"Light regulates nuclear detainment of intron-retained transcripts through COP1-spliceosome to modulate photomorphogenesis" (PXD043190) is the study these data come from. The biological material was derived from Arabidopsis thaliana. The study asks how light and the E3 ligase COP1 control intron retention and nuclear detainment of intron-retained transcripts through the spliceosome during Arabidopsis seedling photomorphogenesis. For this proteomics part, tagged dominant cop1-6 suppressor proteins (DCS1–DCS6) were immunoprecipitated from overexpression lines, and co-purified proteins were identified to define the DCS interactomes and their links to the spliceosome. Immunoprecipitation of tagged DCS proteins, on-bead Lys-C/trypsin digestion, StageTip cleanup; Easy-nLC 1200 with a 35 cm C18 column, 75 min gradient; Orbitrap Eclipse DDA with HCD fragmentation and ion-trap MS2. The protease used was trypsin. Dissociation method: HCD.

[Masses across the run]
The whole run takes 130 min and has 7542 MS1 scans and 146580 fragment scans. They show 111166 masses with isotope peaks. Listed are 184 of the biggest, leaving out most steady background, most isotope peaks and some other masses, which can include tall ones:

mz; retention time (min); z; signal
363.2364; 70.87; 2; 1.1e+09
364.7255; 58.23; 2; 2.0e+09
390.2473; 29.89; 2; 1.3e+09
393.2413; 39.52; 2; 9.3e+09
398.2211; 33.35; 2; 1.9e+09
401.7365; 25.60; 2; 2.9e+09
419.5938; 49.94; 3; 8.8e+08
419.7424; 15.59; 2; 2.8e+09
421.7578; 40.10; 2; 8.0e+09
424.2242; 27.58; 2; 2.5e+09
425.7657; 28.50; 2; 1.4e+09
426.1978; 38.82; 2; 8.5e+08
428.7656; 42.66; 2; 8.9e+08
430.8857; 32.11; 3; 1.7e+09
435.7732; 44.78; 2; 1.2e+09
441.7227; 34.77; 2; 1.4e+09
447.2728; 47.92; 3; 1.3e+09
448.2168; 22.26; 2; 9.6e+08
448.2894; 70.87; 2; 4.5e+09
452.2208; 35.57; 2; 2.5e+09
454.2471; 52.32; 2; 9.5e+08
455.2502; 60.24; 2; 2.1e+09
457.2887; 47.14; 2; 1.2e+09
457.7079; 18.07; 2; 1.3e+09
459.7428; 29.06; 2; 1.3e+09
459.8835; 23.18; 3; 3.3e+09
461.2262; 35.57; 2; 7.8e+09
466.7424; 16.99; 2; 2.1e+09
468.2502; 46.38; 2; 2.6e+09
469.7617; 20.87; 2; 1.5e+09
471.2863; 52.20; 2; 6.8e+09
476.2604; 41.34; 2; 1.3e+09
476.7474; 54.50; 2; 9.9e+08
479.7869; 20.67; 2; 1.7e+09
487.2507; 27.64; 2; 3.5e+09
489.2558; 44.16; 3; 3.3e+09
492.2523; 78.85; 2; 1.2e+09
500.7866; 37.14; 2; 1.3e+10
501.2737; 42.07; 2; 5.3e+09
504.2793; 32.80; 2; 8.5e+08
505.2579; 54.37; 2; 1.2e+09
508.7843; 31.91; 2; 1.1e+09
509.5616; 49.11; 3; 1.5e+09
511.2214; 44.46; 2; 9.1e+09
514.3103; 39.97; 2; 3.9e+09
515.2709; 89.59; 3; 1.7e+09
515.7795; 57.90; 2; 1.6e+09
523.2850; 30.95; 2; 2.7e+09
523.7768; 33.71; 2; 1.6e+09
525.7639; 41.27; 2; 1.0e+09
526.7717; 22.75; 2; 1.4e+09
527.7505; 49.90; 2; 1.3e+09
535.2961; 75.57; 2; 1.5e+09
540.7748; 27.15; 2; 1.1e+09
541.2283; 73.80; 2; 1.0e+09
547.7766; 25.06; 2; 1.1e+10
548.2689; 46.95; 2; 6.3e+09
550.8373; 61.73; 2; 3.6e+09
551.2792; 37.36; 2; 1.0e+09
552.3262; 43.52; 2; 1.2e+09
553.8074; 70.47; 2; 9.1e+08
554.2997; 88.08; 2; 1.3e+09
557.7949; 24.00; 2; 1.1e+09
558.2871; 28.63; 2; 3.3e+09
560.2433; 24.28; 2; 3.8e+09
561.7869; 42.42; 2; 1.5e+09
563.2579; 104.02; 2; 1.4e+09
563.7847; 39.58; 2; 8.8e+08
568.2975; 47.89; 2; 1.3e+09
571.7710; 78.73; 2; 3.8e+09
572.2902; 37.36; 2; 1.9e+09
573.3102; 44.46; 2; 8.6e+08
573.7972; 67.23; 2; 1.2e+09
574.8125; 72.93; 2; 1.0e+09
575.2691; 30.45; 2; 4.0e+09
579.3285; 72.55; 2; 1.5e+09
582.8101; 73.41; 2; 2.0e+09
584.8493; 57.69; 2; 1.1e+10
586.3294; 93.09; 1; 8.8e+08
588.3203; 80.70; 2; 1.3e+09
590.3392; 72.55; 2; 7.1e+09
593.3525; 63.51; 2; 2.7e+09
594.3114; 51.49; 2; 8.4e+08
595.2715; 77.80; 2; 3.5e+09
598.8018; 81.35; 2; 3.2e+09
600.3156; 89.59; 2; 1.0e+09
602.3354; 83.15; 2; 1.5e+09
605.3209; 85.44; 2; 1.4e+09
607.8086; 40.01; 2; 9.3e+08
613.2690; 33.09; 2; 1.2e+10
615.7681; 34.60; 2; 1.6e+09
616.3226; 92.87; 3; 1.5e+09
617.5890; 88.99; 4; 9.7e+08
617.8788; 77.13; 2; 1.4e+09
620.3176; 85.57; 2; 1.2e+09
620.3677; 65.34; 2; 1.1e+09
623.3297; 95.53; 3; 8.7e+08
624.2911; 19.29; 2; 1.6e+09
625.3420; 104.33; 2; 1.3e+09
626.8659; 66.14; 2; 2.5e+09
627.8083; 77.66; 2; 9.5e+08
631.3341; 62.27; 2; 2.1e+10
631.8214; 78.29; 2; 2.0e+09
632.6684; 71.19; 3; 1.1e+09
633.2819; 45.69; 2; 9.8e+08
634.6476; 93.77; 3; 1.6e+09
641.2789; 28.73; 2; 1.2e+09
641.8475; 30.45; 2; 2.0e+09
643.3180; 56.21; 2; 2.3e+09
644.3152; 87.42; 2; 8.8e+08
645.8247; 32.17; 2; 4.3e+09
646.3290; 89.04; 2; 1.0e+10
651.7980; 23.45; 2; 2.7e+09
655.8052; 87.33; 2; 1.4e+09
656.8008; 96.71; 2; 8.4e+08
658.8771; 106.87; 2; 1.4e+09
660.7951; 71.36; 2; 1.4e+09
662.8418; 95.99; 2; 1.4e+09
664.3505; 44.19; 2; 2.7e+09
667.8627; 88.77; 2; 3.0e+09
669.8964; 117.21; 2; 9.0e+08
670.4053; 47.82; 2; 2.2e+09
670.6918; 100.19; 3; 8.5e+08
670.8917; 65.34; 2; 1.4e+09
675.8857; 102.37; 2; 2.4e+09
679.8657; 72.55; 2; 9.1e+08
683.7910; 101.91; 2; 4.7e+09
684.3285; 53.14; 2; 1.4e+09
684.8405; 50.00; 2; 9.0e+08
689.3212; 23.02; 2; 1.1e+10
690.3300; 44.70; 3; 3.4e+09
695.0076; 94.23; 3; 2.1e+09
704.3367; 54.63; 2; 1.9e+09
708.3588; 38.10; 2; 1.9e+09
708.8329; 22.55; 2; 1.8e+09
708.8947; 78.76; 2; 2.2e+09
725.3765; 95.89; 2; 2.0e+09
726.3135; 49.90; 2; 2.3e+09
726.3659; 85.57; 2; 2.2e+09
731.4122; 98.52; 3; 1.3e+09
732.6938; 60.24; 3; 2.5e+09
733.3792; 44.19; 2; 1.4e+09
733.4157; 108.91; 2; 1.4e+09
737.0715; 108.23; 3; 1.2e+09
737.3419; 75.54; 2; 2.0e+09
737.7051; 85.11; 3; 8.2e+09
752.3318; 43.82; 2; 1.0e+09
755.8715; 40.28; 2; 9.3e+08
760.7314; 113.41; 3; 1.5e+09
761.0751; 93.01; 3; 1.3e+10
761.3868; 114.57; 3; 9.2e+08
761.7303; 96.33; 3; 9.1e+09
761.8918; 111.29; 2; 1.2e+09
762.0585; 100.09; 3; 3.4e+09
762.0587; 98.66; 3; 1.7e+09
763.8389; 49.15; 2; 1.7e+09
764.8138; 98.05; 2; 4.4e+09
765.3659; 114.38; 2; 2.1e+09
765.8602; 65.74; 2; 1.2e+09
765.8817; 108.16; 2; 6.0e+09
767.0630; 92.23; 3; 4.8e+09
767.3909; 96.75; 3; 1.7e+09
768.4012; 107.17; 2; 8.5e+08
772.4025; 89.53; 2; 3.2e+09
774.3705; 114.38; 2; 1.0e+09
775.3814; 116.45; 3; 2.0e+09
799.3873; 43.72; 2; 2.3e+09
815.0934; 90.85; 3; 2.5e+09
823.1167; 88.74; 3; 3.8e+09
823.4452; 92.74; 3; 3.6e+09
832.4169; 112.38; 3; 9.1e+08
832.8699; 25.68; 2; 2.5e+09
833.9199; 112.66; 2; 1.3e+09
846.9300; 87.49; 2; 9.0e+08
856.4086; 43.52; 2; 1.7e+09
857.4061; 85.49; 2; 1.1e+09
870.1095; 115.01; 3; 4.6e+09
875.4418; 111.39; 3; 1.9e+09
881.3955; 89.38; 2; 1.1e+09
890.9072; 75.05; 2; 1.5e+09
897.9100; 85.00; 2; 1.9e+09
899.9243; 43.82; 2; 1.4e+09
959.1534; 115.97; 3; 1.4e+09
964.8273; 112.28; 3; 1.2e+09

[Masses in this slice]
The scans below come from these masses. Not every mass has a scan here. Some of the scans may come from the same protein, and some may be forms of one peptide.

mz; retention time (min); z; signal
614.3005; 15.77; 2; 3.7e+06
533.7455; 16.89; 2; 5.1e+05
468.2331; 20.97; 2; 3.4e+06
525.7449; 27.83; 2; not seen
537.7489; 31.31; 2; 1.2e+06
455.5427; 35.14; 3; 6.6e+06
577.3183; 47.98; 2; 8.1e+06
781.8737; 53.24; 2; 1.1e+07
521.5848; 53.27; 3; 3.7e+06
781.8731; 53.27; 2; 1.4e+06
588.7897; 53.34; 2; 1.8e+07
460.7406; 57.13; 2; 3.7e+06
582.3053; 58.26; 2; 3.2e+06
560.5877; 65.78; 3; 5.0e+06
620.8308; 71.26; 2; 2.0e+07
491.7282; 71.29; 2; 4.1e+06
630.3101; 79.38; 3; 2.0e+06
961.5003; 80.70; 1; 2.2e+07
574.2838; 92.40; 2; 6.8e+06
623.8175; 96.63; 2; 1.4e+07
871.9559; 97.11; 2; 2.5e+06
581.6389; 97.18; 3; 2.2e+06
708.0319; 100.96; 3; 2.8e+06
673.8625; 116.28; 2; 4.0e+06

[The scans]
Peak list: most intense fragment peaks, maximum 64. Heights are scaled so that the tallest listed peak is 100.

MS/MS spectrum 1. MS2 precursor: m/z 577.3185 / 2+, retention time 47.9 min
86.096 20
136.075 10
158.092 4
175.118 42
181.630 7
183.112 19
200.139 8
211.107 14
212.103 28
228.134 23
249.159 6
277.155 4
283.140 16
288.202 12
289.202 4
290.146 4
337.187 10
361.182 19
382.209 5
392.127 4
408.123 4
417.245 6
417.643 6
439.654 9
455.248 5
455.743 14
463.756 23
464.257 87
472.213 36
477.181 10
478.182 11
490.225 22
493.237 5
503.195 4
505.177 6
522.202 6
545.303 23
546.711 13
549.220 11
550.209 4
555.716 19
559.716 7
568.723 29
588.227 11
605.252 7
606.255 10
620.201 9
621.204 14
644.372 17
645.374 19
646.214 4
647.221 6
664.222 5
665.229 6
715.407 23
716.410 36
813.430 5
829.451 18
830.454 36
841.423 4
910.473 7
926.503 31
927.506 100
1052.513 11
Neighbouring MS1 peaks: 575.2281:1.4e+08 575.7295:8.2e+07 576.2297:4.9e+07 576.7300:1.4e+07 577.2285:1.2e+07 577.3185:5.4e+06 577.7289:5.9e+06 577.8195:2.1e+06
Hits:
- LNPNAVQELR: confident, 99%
What each peak is: {"86.096": "imm. L/I", "158.092": "y1-NH3", "175.118": "y1", "200.139": "a2", "211.107": "b2-NH3", "228.134": "b2", "283.140": "int. PNA", "288.202": "y2", "382.209": "int. PNAV", "417.245": "y3", "463.756": "y8(2+)", "493.237": "b5-NH3", "545.303": "y4", "644.372": "y5", "715.407": "y6", "829.451": "y7", "926.503": "y8"}

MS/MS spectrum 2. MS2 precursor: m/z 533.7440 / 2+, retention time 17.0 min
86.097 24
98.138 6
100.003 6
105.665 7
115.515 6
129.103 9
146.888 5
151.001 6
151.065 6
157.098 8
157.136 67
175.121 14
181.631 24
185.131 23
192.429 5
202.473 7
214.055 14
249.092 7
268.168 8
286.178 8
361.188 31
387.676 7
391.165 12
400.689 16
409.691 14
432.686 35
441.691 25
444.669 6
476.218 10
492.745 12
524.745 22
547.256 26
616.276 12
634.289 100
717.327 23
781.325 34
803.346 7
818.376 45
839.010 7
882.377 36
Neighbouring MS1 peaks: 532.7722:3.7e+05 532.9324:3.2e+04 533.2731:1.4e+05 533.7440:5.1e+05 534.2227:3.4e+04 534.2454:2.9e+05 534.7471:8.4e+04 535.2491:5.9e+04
Hits:
- ALTM[+15.9949]SADGER: confident, 99%
What each peak is: {"86.097": "imm. L/I", "157.136": "a2", "175.121": "y1", "185.131": "b2", "249.092": "int. TM[+15.9949]", "268.168": "b3-H2O", "286.178": "b3", "361.188": "y3", "391.165": "y7(2+)", "409.691": "y8-CH4SO(2+)", "432.686": "y8-H2O(2+)", "441.691": "y8(2+)", "476.218": "y4", "524.745": "parent-H2O(2+)", "547.256": "y5", "616.276": "y6-H2O", "634.289": "y6", "717.327": "y7-CH4SO", "781.325": "y7", "818.376": "y8-CH4SO", "882.377": "y8"}

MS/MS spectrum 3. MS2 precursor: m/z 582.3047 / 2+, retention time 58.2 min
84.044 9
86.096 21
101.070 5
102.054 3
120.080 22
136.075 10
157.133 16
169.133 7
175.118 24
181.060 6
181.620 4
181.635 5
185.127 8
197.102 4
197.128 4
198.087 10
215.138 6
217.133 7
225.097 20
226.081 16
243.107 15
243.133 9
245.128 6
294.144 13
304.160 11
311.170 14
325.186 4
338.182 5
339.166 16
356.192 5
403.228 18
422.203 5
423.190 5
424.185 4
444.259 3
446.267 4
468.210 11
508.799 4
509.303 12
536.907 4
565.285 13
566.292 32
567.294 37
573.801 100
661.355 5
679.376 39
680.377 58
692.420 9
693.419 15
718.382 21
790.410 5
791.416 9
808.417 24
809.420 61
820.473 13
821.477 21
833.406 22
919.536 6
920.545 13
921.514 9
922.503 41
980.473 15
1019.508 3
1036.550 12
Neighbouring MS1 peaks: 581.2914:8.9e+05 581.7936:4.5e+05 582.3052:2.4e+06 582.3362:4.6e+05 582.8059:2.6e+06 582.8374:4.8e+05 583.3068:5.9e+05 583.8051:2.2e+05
Hits:
- QNLELYVER: confident, 99%
What each peak is: {"84.044": "imm. E-H2O", "86.096": "imm. L/I", "101.070": "a1", "102.054": "imm. E", "136.075": "imm. Y", "175.118": "y1", "215.138": "int. LE-CO", "225.097": "b2-H2O", "226.081": "b2-NH3", "243.107": "b2", "243.133": "int. LE", "304.160": "y2", "338.182": "b3-H2O", "339.166": "b3-NH3", "356.192": "b3", "403.228": "y3", "468.210": "b4-NH3", "566.292": "y4", "679.376": "y5", "790.410": "y6-H2O", "808.417": "y6"}

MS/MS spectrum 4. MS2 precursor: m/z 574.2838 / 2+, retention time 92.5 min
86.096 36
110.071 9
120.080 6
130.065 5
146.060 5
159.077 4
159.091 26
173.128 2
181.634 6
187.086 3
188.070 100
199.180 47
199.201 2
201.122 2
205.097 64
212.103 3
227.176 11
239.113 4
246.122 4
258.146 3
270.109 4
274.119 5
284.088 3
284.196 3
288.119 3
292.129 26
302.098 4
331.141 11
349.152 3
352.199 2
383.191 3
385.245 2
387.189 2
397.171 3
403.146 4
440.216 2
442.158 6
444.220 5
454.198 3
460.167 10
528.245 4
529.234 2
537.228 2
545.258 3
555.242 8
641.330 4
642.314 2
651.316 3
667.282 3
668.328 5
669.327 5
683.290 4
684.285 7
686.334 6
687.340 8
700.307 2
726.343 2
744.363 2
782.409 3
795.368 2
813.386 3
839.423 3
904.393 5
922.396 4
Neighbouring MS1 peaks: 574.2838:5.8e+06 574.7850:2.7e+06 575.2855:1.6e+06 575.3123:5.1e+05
Hits:
- LIGTEGDIGSW: confident, 99%
What each peak is: {"86.096": "imm. L/I", "159.077": "int. GT", "159.091": "imm. W", "187.086": "y1-H2O", "199.180": "a2", "205.097": "y1", "227.176": "b2", "258.146": "int. IGS", "270.109": "int. GTE-H2O", "274.119": "y2-H2O", "284.088": "int. EGD-H2O", "284.196": "b3", "288.119": "int. GTE", "292.129": "y2", "302.098": "int. EGD", "331.141": "y3-H2O", "349.152": "y3", "385.245": "b4", "403.146": "int. TEGD", "444.220": "y4-H2O", "668.328": "b7-H2O", "686.334": "b7"}

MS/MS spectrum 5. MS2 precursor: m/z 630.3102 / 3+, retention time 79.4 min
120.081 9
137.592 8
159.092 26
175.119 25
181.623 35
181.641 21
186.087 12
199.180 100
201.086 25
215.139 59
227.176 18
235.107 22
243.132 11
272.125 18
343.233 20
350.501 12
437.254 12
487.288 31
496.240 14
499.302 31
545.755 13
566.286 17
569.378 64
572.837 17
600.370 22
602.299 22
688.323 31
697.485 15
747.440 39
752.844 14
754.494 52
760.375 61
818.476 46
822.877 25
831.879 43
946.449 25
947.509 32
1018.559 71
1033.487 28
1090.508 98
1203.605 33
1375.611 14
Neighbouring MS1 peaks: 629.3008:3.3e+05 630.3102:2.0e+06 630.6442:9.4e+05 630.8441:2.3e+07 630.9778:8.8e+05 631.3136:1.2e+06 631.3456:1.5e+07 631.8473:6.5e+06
Compared with scan 4, this peptide measures about 741.36 Da heavier. Shared peaks include that scan's b2. Shifted by that mass: that scan's y1 to 946.449 (y7 here), y2 to 1033.487 (y8 here), y3 to 1090.508 (y9 here).
Hits:
- LIGTEGDIGSWGHEYVR: confident, 99%
What each peak is: {"159.092": "imm. W", "175.119": "y1", "199.180": "a2", "227.176": "b2", "437.254": "y3", "545.755": "y9(2+)", "602.299": "y10(2+)", "688.323": "y12(2+)", "752.844": "y13(2+)", "760.375": "y6", "822.877": "y15-H2O(2+)", "831.879": "y15(2+)", "946.449": "y7", "1033.487": "y8", "1090.508": "y9"}
Probably mixed in: EIAEAFLGSPVK, charge 2, m/z 630.84; its peaks: b2 243.132, y3 343.233, y5 487.288, y6 600.370, y7 747.440, y8 818.476, y10 1018.559

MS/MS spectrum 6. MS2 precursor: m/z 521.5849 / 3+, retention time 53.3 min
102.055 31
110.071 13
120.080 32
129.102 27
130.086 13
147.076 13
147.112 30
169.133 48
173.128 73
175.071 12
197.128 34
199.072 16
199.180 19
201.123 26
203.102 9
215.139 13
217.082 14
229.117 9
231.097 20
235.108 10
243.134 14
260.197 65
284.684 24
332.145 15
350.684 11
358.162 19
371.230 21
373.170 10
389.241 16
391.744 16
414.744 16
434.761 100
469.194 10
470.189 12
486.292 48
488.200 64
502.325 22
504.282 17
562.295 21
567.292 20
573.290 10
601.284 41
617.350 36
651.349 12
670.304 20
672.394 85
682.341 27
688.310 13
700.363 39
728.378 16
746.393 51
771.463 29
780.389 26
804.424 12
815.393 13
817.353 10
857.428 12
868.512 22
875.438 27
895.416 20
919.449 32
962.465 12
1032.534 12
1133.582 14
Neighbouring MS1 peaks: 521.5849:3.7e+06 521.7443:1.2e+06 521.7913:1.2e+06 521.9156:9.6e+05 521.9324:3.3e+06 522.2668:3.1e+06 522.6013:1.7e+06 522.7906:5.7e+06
Hits:
- KDEDLSEEDLELK: confident, 99%
What each peak is: {"102.055": "imm. E", "129.102": "y1-H2O", "130.086": "y1-NH3", "147.112": "y1", "260.197": "y2", "358.162": "int. EDL", "371.230": "y3-H2O", "373.170": "b3", "389.241": "y3", "470.189": "b4-H2O", "488.200": "b4", "502.325": "y4", "573.290": "a5", "601.284": "b5", "617.350": "y5", "670.304": "b6-H2O", "688.310": "b6", "728.378": "y6-H2O", "746.393": "y6", "817.353": "b7", "857.428": "y7-H2O", "875.438": "y7", "962.465": "y8"}
Probably mixed in: TVTETIDEISDGRK, charge 3, m/z 521.93; its peaks: b2 201.123, y5 562.295, y7 804.424, y8 919.449, y9 1032.534, y10 1133.582

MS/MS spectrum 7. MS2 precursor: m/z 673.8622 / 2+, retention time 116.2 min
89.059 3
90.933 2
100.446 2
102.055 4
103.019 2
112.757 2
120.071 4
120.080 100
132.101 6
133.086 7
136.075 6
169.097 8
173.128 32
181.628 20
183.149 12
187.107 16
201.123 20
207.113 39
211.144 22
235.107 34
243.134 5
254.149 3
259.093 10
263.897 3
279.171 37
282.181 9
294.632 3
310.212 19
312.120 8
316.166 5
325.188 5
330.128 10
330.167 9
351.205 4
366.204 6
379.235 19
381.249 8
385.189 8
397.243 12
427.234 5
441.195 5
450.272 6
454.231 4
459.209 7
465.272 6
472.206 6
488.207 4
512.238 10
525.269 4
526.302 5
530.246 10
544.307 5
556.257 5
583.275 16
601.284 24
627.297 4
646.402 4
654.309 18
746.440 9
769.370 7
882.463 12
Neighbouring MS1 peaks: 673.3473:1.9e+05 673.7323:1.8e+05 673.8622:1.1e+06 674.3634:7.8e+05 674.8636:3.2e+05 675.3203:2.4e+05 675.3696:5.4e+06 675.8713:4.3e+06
Hits:
- SLEEAAAPLVSFL: confident, 99%
What each peak is: {"102.055": "imm. E", "120.080": "imm. F", "132.101": "y1", "169.097": "int. AP", "173.128": "a2", "183.149": "int. PL-CO", "187.107": "int. VS", "201.123": "b2", "207.113": "int. SF-CO", "211.144": "int. PL", "235.107": "int. SF", "243.134": "int. LE", "259.093": "int. EE", "279.171": "y2", "282.181": "int. APL", "310.212": "int. PLV", "312.120": "int. EEA-H2O", "330.128": "int. EEA", "330.167": "b3", "366.204": "y3", "381.249": "int. APLV", "397.243": "int. PLVS", "441.195": "b4-H2O", "459.209": "b4", "465.272": "y4", "512.238": "b5-H2O", "530.246": "b5", "583.275": "b6-H2O", "601.284": "b6", "654.309": "b7-H2O", "746.440": "y7", "769.370": "b8", "882.463": "b9"}

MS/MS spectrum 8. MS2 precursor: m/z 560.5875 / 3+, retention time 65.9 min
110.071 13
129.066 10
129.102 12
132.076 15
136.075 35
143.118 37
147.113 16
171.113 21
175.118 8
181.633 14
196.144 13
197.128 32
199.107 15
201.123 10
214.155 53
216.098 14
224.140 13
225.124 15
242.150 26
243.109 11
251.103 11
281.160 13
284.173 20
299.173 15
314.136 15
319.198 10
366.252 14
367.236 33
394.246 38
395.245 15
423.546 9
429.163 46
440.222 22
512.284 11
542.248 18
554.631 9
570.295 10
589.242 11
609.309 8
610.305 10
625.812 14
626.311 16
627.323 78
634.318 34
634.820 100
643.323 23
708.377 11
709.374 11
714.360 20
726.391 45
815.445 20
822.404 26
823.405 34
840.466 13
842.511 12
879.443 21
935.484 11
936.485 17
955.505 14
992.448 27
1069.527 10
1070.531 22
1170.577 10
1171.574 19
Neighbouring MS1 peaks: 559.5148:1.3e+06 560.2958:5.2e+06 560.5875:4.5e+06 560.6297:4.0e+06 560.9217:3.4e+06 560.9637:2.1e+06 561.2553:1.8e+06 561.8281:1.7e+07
Hits:
- NQTNMVDYAMDIHK: probable, 90%
What each peak is: {"110.071": "imm. H", "129.102": "y1-H2O", "136.075": "imm. Y", "147.113": "y1", "243.109": "b2", "284.173": "y2", "512.284": "y4", "589.242": "b5", "643.323": "y5", "714.360": "y6", "992.448": "y8"}

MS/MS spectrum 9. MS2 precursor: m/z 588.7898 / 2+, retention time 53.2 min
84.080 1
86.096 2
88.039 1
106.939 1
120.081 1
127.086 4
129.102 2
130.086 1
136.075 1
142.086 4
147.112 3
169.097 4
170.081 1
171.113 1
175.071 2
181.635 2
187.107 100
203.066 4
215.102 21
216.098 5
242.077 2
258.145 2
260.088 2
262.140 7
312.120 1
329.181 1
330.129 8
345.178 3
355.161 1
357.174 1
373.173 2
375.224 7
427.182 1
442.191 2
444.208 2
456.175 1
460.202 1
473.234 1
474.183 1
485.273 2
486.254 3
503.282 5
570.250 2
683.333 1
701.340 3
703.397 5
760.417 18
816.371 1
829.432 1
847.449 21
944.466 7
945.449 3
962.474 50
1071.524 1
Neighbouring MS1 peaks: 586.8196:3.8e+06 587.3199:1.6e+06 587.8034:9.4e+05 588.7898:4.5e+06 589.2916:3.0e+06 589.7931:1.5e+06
Hits:
- DVDSGLSQLDK: confident, 99%
What each peak is: {"84.080": "imm. K-NH3", "86.096": "imm. L/I", "88.039": "a1", "129.102": "y1-H2O", "130.086": "y1-NH3", "147.112": "y1", "171.113": "int. GL", "175.071": "int. DS-CO", "187.107": "a2", "203.066": "int. DS", "215.102": "b2", "216.098": "int. SQ", "242.077": "int. DSG-H2O", "258.145": "int. SGL", "260.088": "int. DSG", "262.140": "y2", "312.120": "b3-H2O", "329.181": "int. LSQ", "330.129": "b3", "345.178": "int. SGLS", "357.174": "int. QLD", "373.173": "int. DSGL", "375.224": "y3", "444.208": "int. SQLD", "456.175": "b5-H2O", "474.183": "b5", "485.273": "y4-H2O", "486.254": "y4-NH3", "503.282": "y4", "703.397": "y6", "760.417": "y7", "829.432": "y8-H2O", "847.449": "y8", "944.466": "y9-H2O", "945.449": "y9-NH3", "962.474": "y9"}

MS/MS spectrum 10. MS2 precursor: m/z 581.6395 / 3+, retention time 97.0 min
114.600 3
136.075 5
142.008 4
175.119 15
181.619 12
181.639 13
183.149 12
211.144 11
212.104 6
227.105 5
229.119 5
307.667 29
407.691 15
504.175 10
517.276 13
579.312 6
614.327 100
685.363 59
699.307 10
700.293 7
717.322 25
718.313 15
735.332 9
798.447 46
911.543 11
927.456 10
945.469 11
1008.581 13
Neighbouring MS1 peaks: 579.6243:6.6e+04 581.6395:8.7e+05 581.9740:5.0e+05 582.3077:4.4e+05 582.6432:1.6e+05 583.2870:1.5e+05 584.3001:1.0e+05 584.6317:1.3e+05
Hits:
- QNYDLTPLIAPNLDR: confident, 99%
What each peak is: {"136.075": "imm. Y", "175.119": "y1", "183.149": "int. PL-CO", "211.144": "int. PL", "212.104": "int. PN", "229.119": "int. DL", "307.667": "y5(2+)", "504.175": "b4-NH3", "517.276": "y4", "614.327": "y5", "685.363": "y6", "717.322": "b6-H2O", "735.332": "b6", "798.447": "y7", "927.456": "b8-H2O", "945.469": "b8", "1008.581": "y9"}

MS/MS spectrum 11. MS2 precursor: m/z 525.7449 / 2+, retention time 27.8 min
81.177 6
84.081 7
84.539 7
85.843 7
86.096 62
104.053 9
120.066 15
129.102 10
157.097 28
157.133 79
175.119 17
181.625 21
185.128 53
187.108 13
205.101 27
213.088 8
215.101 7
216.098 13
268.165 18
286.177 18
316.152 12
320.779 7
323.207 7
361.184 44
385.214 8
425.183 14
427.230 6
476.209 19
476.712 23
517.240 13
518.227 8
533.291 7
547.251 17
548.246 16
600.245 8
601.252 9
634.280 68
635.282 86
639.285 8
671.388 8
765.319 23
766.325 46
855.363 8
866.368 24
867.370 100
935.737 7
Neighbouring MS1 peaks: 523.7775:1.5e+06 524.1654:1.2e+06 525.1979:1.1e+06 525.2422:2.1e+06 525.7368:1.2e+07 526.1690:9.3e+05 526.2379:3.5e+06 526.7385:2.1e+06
Relative to scan 2, this peptide measures about 16.00 Da lighter. Shared peaks include scan 2's b2, b3, y1, y3, y4, y5 and y6. Moved by the same mass: that scan's y7 to 765.319, y8 to 866.368.
Hits:
- ALTMSADGER: confident, 99%
What each peak is: {"86.096": "imm. L/I", "104.053": "imm. M", "157.133": "a2", "175.119": "y1", "185.128": "b2", "268.165": "b3-H2O", "286.177": "b3", "361.184": "y3", "476.209": "y4", "517.240": "parent-NH3(2+)", "547.251": "y5", "634.280": "y6", "765.319": "y7", "866.368": "y8"}

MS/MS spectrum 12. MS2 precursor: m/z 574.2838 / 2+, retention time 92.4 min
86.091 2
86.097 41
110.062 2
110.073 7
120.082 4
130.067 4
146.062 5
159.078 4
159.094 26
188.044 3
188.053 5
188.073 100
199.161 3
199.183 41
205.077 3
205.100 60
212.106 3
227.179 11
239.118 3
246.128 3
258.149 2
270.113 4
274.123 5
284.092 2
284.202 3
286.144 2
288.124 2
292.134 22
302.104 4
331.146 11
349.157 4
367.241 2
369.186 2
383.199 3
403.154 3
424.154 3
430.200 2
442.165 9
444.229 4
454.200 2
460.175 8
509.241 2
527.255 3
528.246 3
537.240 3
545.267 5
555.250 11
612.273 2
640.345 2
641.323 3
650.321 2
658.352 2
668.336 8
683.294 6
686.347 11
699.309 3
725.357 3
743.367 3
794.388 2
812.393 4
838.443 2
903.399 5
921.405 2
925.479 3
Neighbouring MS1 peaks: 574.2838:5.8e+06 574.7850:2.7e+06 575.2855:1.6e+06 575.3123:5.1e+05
Same precursor as scan 4 and at about the same time. Shared peaks include that scan's b2, b3, b7, y1, y2 and y3.
Hits:
- LIGTEGDIGSW: confident, 99%
What each peak is: {"86.097": "imm. L/I", "159.078": "int. GT", "159.094": "imm. W", "199.183": "a2", "205.100": "y1", "227.179": "b2", "258.149": "int. IGS", "270.113": "int. GTE-H2O", "274.123": "y2-H2O", "284.092": "int. EGD-H2O", "284.202": "b3", "286.144": "int. GDI", "288.124": "int. GTE", "292.134": "y2", "302.104": "int. EGD", "331.146": "y3-H2O", "349.157": "y3", "367.241": "b4-H2O", "403.154": "int. TEGD", "444.229": "y4-H2O", "658.352": "a7", "668.336": "b7-H2O", "686.347": "b7", "838.443": "b9-H2O", "903.399": "y9-H2O", "921.405": "y9", "925.479": "b10-H2O"}

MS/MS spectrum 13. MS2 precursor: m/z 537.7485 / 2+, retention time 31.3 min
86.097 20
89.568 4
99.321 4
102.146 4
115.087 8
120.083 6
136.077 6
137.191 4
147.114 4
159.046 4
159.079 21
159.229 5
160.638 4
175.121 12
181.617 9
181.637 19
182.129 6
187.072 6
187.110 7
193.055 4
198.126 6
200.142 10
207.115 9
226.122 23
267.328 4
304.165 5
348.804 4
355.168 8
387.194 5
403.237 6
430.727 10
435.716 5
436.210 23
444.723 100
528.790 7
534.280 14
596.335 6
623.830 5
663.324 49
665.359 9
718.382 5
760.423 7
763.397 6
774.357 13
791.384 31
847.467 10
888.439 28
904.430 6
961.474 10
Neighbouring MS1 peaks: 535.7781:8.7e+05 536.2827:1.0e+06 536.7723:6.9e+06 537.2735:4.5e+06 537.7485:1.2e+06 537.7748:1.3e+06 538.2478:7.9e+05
Hits:
- DAPQEMVER: confident, 99%
What each peak is: {"159.079": "a2", "175.121": "y1", "187.072": "b2", "198.126": "int. PQ-CO", "226.122": "int. PQ", "304.165": "y2", "355.168": "int. PQE", "387.194": "y6-H2O(2+)", "403.237": "y3", "435.716": "y7-H2O(2+)", "436.210": "y7-NH3(2+)", "444.723": "y7(2+)", "534.280": "y4", "663.324": "y5", "774.357": "y6-NH3", "791.384": "y6", "888.439": "y7"}

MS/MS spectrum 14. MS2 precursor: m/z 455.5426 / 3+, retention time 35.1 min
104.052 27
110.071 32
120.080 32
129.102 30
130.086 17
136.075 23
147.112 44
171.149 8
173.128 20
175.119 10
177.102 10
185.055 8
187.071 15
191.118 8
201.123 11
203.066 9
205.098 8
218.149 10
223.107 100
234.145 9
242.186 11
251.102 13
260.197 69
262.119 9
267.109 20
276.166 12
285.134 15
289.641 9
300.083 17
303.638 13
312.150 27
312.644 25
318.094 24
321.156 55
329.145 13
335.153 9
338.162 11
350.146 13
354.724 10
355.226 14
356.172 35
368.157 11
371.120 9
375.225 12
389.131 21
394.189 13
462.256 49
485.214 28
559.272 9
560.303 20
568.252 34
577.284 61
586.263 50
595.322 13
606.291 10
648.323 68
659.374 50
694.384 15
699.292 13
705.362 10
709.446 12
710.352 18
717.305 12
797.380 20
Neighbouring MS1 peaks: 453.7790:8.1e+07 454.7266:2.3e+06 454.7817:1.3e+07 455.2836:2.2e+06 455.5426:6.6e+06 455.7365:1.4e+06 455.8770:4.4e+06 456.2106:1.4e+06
Hits:
- AFHETMADSDLK: confident, 99%
What each peak is: {"104.052": "imm. M", "110.071": "imm. H", "120.080": "imm. F", "129.102": "y1-H2O", "130.086": "y1-NH3", "147.112": "y1", "185.055": "int. DS-H2O", "187.071": "int. AD", "191.118": "a2", "203.066": "int. DS", "242.186": "y2-H2O", "260.197": "y2", "267.109": "int. HE", "285.134": "int. FH", "300.083": "int. DSD-H2O", "318.094": "int. DSD", "338.162": "b3-H2O", "350.146": "b6-H2O(2+)", "356.172": "b3", "368.157": "int. HET", "375.225": "y3", "389.131": "int. ADSD", "462.256": "y4", "485.214": "b4", "559.272": "y5-H2O", "568.252": "b5-H2O", "577.284": "y5", "586.263": "b5", "648.323": "y6", "699.292": "b6-H2O", "717.305": "b6"}

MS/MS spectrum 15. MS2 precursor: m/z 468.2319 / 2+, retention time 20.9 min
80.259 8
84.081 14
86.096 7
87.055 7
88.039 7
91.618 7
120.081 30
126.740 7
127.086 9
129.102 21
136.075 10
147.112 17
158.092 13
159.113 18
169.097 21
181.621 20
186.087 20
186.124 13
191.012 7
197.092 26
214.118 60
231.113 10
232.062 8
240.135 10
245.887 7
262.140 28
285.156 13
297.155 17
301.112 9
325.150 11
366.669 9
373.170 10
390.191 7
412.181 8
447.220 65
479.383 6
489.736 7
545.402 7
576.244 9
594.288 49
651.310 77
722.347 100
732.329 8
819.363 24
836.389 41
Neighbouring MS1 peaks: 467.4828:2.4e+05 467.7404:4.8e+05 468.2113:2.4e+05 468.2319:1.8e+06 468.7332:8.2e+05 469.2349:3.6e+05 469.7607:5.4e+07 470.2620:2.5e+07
Hits:
- VNAGFGQDK: confident, 99%
What each peak is: {"84.081": "imm. K-NH3", "87.055": "imm. N", "88.039": "imm. D", "120.081": "imm. F", "129.102": "y1-H2O", "147.112": "y1", "158.092": "int. NA-CO", "186.087": "int. NA", "186.124": "a2", "197.092": "b2-NH3", "214.118": "b2", "262.140": "y2", "285.156": "b3", "301.112": "int. GQD", "325.150": "b4-NH3", "373.170": "y3-NH3", "447.220": "y4", "594.288": "y5", "651.310": "y6", "722.347": "y7", "819.363": "y8-NH3", "836.389": "y8"}

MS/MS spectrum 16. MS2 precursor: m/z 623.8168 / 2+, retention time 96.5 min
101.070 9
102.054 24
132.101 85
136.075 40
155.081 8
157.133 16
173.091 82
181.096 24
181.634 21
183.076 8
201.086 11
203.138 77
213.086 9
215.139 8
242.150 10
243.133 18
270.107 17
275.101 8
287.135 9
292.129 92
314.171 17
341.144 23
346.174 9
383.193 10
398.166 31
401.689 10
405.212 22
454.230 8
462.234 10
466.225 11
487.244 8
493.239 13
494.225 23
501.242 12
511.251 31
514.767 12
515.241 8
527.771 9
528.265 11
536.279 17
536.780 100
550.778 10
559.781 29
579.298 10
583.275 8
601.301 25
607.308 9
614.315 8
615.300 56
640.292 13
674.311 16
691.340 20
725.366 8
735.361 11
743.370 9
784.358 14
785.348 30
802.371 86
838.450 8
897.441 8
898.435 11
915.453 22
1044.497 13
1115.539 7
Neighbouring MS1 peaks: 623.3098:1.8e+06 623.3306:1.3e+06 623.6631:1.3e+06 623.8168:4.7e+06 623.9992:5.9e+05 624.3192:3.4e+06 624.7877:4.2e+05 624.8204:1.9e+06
Hits:
- YQIGPDQIEAL: confident, 99%
What each peak is: {"101.070": "imm. Q", "102.054": "imm. E", "132.101": "y1", "136.075": "imm. Y", "155.081": "int. GP", "173.091": "int. EA-CO", "183.076": "int. EA-H2O", "201.086": "int. EA", "203.138": "y2", "213.086": "int. PD", "215.139": "int. IE-CO", "242.150": "int. QI", "243.133": "int. IE", "270.107": "int. GPD", "275.101": "b2-NH3", "292.129": "b2", "314.171": "y3-H2O", "341.144": "int. PDQ", "383.193": "int. IGPD", "398.166": "int. GPDQ", "405.212": "b3", "454.230": "int. PDQI", "462.234": "b4", "583.275": "int. PDQIE", "615.300": "parent-NH3(2+)", "674.311": "b6", "784.358": "b7-H2O", "785.348": "b7-NH3", "802.371": "b7", "897.441": "b8-H2O", "898.435": "b8-NH3", "915.453": "b8", "1044.497": "b9", "1115.539": "b10"}

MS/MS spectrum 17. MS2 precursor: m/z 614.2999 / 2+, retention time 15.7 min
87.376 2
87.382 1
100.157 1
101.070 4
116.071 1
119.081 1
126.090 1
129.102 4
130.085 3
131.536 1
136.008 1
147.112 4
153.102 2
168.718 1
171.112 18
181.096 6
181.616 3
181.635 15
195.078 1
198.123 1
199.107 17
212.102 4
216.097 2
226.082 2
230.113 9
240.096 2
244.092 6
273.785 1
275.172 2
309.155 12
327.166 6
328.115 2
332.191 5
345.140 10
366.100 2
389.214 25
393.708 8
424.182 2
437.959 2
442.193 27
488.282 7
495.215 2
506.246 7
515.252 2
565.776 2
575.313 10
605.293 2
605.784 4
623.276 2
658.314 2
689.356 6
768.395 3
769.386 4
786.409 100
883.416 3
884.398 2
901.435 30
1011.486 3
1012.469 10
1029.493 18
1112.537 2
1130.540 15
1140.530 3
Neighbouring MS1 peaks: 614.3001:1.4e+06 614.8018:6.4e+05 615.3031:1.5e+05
Hits:
- PTQDPNSVGGGAK: confident, 99%
What each peak is: {"101.070": "imm. Q", "129.102": "y1-H2O", "130.085": "y1-NH3", "147.112": "y1", "171.112": "a2", "181.096": "b2-H2O", "199.107": "b2", "212.102": "int. PN", "216.097": "int. QD-CO", "230.113": "int. TQ", "244.092": "int. QD", "275.172": "y3", "309.155": "b3-H2O", "327.166": "b3", "332.191": "y4", "345.140": "int. TQD", "389.214": "y5", "393.708": "y9(2+)", "424.182": "b4-H2O", "442.193": "b4", "488.282": "y6", "506.246": "y11-H2O(2+)", "515.252": "y11(2+)", "565.776": "y12(2+)", "575.313": "y7", "605.293": "parent-H2O(2+)", "605.784": "parent-NH3(2+)", "689.356": "y8", "768.395": "y9-H2O", "769.386": "y9-NH3", "786.409": "y9", "901.435": "y10", "1011.486": "y11-H2O", "1012.469": "y11-NH3", "1029.493": "y11", "1112.537": "y12-H2O", "1130.540": "y12"}

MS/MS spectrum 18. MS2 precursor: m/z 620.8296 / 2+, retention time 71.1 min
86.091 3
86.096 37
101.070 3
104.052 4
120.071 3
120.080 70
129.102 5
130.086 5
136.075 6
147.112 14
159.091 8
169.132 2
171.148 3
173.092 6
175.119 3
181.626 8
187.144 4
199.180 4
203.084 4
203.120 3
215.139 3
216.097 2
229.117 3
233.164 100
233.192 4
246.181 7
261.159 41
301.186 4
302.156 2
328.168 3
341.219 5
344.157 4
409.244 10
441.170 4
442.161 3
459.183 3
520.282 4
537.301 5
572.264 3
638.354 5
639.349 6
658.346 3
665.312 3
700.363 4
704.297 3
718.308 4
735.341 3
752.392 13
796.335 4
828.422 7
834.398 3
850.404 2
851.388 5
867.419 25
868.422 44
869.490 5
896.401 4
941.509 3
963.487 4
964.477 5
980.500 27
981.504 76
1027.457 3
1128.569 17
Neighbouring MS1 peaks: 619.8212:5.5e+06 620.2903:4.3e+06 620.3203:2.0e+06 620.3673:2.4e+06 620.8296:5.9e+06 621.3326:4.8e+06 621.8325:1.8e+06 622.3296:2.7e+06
Hits:
- LFLDNTQYVK: confident, 99%
What each peak is: {"86.096": "imm. L/I", "101.070": "imm. Q", "120.080": "imm. F", "129.102": "y1-H2O", "130.086": "y1-NH3", "136.075": "imm. Y", "147.112": "y1", "216.097": "int. NT", "229.117": "int. LD", "233.164": "a2", "246.181": "y2", "261.159": "b2", "344.157": "int. NTQ", "409.244": "y3", "459.183": "int. DNTQ", "537.301": "y4", "638.354": "y5", "752.392": "y6", "867.419": "y7", "980.500": "y8"}

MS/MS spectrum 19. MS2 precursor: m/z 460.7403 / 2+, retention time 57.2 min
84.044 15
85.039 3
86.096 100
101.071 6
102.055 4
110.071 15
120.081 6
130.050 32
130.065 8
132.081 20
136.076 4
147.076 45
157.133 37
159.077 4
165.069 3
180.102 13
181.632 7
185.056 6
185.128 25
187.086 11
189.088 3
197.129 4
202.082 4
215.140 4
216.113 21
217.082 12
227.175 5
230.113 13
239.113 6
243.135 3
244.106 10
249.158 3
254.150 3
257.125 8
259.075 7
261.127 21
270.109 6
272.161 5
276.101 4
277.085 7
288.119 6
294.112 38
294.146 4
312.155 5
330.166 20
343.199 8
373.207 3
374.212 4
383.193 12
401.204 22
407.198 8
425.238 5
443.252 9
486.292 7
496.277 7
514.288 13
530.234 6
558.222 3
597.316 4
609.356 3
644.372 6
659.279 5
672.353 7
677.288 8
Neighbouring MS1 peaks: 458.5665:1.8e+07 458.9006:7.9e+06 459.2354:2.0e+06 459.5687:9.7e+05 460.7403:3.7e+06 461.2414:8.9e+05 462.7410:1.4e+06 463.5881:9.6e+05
Hits:
- LASEILM[+15.9949]Q: confident, 99%
What each peak is: {"84.044": "imm. E-H2O", "86.096": "imm. L/I", "101.071": "imm. Q", "102.055": "imm. E", "130.050": "y1-NH3", "147.076": "y1", "157.133": "a2", "159.077": "int. AS", "185.128": "b2", "189.088": "int. SE-CO", "215.140": "int. EI-CO", "217.082": "int. SE", "227.175": "int. IL", "230.113": "y2-CH4SO", "243.135": "int. EI", "254.150": "b3-H2O", "261.127": "int. LM[+15.9949]", "270.109": "int. ASE-H2O", "272.161": "b3", "276.101": "y2-H2O", "277.085": "y2-NH3", "288.119": "int. ASE", "294.112": "y2", "312.155": "int. SEI-H2O", "330.166": "int. SEI", "343.199": "y3-CH4SO", "373.207": "a4", "374.212": "int. ILM[+15.9949]", "383.193": "b4-H2O", "401.204": "b4", "407.198": "y3", "443.252": "int. SEIL", "486.292": "a5", "496.277": "b5-H2O", "514.288": "b5", "609.356": "b6-H2O", "672.353": "y6-CH4SO"}

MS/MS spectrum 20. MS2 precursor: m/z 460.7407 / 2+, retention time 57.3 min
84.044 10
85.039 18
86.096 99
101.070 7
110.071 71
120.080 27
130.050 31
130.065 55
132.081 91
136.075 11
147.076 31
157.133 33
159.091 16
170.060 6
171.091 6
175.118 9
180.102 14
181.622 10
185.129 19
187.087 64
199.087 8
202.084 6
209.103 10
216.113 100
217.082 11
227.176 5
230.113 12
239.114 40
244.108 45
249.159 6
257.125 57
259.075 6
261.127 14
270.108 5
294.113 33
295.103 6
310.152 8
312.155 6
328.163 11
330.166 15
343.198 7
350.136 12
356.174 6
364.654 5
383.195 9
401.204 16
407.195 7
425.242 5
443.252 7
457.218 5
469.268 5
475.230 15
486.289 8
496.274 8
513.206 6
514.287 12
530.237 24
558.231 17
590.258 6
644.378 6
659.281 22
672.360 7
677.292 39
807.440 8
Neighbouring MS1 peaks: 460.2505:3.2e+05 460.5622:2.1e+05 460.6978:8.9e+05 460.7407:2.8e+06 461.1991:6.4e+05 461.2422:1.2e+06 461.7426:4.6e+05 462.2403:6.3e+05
Same precursor as scan 19 and at about the same time. The peaks in common include that scan's b2, b4, b5, y1, y2 and y3.
Hits:
- LASEILM[+15.9949]Q: confident, 99%
What each peak is: {"84.044": "imm. E-H2O", "86.096": "imm. L/I", "101.070": "imm. Q", "130.050": "y1-NH3", "147.076": "y1", "157.133": "a2", "185.129": "b2", "230.113": "y2-CH4SO", "294.113": "y2", "312.155": "int. SEI-H2O", "330.166": "int. SEI", "343.198": "y3-CH4SO", "383.195": "b4-H2O", "401.204": "b4", "407.195": "y3", "443.252": "int. SEIL", "486.289": "a5", "496.274": "b5-H2O", "514.287": "b5", "672.360": "y6-CH4SO"}

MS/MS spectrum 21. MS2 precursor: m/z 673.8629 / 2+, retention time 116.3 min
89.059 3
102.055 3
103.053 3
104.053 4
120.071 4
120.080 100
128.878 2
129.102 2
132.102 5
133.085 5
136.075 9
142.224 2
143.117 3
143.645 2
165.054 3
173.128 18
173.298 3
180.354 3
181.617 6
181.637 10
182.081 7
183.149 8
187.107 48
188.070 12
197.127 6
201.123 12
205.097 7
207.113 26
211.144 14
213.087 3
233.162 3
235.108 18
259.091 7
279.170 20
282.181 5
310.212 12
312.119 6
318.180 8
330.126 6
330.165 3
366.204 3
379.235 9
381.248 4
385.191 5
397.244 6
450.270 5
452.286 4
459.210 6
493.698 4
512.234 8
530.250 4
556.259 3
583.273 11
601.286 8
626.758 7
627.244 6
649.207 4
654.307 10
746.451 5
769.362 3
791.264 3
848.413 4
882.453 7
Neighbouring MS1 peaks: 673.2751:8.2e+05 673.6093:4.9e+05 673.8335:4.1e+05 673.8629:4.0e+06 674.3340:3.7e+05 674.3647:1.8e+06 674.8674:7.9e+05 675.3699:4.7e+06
Same precursor as scan 7 and at about the same time. The peaks in common include scan 7's b5, b6, b8, b9, y1, y2, y3 and y7.
Hits:
- SLEEAAAPLVSFL: confident, 99%
What each peak is: {"102.055": "imm. E", "120.080": "imm. F", "132.102": "y1", "173.128": "a2", "183.149": "int. PL-CO", "187.107": "int. VS", "201.123": "b2", "207.113": "int. SF-CO", "211.144": "int. PL", "235.108": "int. SF", "259.091": "int. EE", "279.170": "y2", "282.181": "int. APL", "310.212": "int. PLV", "330.165": "b3", "366.204": "y3", "381.248": "int. APLV", "397.244": "int. PLVS", "459.210": "b4", "512.234": "b5-H2O", "530.250": "b5", "583.273": "b6-H2O", "601.286": "b6", "654.307": "b7-H2O", "746.451": "y7", "769.362": "b8", "882.453": "b9"}

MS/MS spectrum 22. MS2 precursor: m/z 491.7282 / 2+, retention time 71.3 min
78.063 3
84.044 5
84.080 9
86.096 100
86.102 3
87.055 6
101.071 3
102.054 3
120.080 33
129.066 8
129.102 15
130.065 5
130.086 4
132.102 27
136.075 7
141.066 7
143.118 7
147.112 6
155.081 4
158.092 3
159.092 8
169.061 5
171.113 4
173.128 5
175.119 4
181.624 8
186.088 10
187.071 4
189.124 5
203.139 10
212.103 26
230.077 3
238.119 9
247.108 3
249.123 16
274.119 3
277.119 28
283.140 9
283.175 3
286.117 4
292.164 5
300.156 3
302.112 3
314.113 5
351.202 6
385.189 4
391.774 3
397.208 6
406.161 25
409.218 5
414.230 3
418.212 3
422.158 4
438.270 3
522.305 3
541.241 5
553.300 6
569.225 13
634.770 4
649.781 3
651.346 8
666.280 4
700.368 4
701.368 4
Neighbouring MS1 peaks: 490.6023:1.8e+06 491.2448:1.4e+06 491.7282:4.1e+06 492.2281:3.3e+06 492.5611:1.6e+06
Hits:
- FEEYPNAL: confident, 98%
What each peak is: {"84.044": "imm. E-H2O", "86.096": "imm. L/I", "87.055": "imm. N", "102.054": "imm. E", "120.080": "imm. F", "132.102": "y1", "136.075": "imm. Y", "158.092": "int. NA-CO", "186.088": "int. NA", "203.139": "y2", "212.103": "int. PN", "249.123": "a2", "277.119": "b2", "283.140": "int. PNA", "300.156": "y3-NH3", "397.208": "y4-NH3", "406.161": "b3", "414.230": "y4", "422.158": "int. EEY", "569.225": "b4", "666.280": "b5"}

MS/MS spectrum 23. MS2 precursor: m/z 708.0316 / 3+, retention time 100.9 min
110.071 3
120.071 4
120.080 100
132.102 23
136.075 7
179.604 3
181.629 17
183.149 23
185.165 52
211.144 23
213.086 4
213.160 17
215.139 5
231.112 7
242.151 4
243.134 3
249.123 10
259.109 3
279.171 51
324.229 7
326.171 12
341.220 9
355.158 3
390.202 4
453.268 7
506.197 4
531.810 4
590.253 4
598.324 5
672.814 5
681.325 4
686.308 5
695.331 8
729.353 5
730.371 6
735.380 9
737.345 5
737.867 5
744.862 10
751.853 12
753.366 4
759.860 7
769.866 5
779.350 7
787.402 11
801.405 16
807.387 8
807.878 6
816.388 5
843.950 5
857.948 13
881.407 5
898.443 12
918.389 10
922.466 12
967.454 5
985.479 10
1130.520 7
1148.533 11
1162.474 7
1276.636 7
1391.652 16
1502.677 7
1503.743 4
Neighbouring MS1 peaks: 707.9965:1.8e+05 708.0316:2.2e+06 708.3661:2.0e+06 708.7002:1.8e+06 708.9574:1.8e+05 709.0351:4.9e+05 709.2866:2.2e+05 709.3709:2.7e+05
Hits:
- VIQQEHYSYKDPIIEFL: confident, 99%
What each peak is: {"110.071": "imm. H", "120.080": "imm. F", "132.102": "y1", "136.075": "imm. Y", "183.149": "int. PI-CO", "185.165": "a2", "211.144": "int. PI", "213.086": "int. DP", "213.160": "b2", "215.139": "int. IE-CO", "242.151": "int. IQ", "243.134": "int. IE", "279.171": "y2", "324.229": "int. PII", "326.171": "int. DPI", "341.220": "b3", "390.202": "y3-H2O", "598.324": "b5", "735.380": "b6", "744.862": "b12(2+)", "801.405": "b13(2+)", "857.948": "b14(2+)", "898.443": "b7", "922.466": "b15(2+)", "985.479": "b8", "1130.520": "b9-H2O", "1148.533": "b9", "1276.636": "b10", "1391.652": "b11"}

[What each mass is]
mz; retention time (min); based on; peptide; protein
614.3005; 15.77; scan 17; PTQDPNSVGGGAK; RPN1A
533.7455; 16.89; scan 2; ALTM[+15.9949]SADGER; RPN1A
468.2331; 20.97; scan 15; VNAGFGQDK; RPN1A (or a close relative)
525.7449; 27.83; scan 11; ALTMSADGER; RPN1A
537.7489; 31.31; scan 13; DAPQEMVER; TIF3E1
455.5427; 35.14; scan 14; AFHETMADSDLK; RPN1A
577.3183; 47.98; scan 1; LNPNAVQELR; TIF3E1
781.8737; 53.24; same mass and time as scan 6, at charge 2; KDEDLSEEDLELK; RPN1A
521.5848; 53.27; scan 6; KDEDLSEEDLELK; RPN1A
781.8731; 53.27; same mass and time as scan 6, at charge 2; KDEDLSEEDLELK; RPN1A
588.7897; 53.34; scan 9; DVDSGLSQLDK; RPN1A
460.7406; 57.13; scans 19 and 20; LASEILM[+15.9949]Q; TIF3E1
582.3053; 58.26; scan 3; QNLELYVER; RPN1A (or a close relative)
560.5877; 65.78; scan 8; NQTNMVDYAMDIHK; TIF3E1
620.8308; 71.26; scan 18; LFLDNTQYVK; RPN1A
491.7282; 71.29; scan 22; FEEYPNAL; RPN1A
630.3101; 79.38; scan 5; LIGTEGDIGSWGHEYVR; RPN1A
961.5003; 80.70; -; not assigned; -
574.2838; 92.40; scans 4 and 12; LIGTEGDIGSW; RPN1A
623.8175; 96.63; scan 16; YQIGPDQIEAL; TIF3E1
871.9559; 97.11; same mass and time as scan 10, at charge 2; QNYDLTPLIAPNLDR; TIF3E1
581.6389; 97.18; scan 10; QNYDLTPLIAPNLDR; TIF3E1
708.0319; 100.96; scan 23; VIQQEHYSYKDPIIEFL; TIF3E1
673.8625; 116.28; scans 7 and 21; SLEEAAAPLVSFL; TIF3E1

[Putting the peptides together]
- Scans 1, 7, 8, 10, 13, 16, 19, 20, 21 and 23: 8 peptides of Eukaryotic translation initiation factor 3 subunit E (TIF3E1, Q9C5Z3). These scans cover residues 6-20, 50-63, 70-78, 88-110, 124-134, 175-182 and 278-294 of its 441 residues.
- Scans 2, 3, 4, 5, 6, 9, 11, 12, 14, 15, 17, 18 and 22: 11 peptides of 26S proteasome non-ATPase regulatory subunit 2 homolog A (RPN1A, Q9SIV2). These scans cover residues 3-15, 35-56, 102-113, 124-133, 140-156, 254-261, 265-274, 379-387 and 426-436 of its 891 residues. 2 of the peptides could also come from a close relative.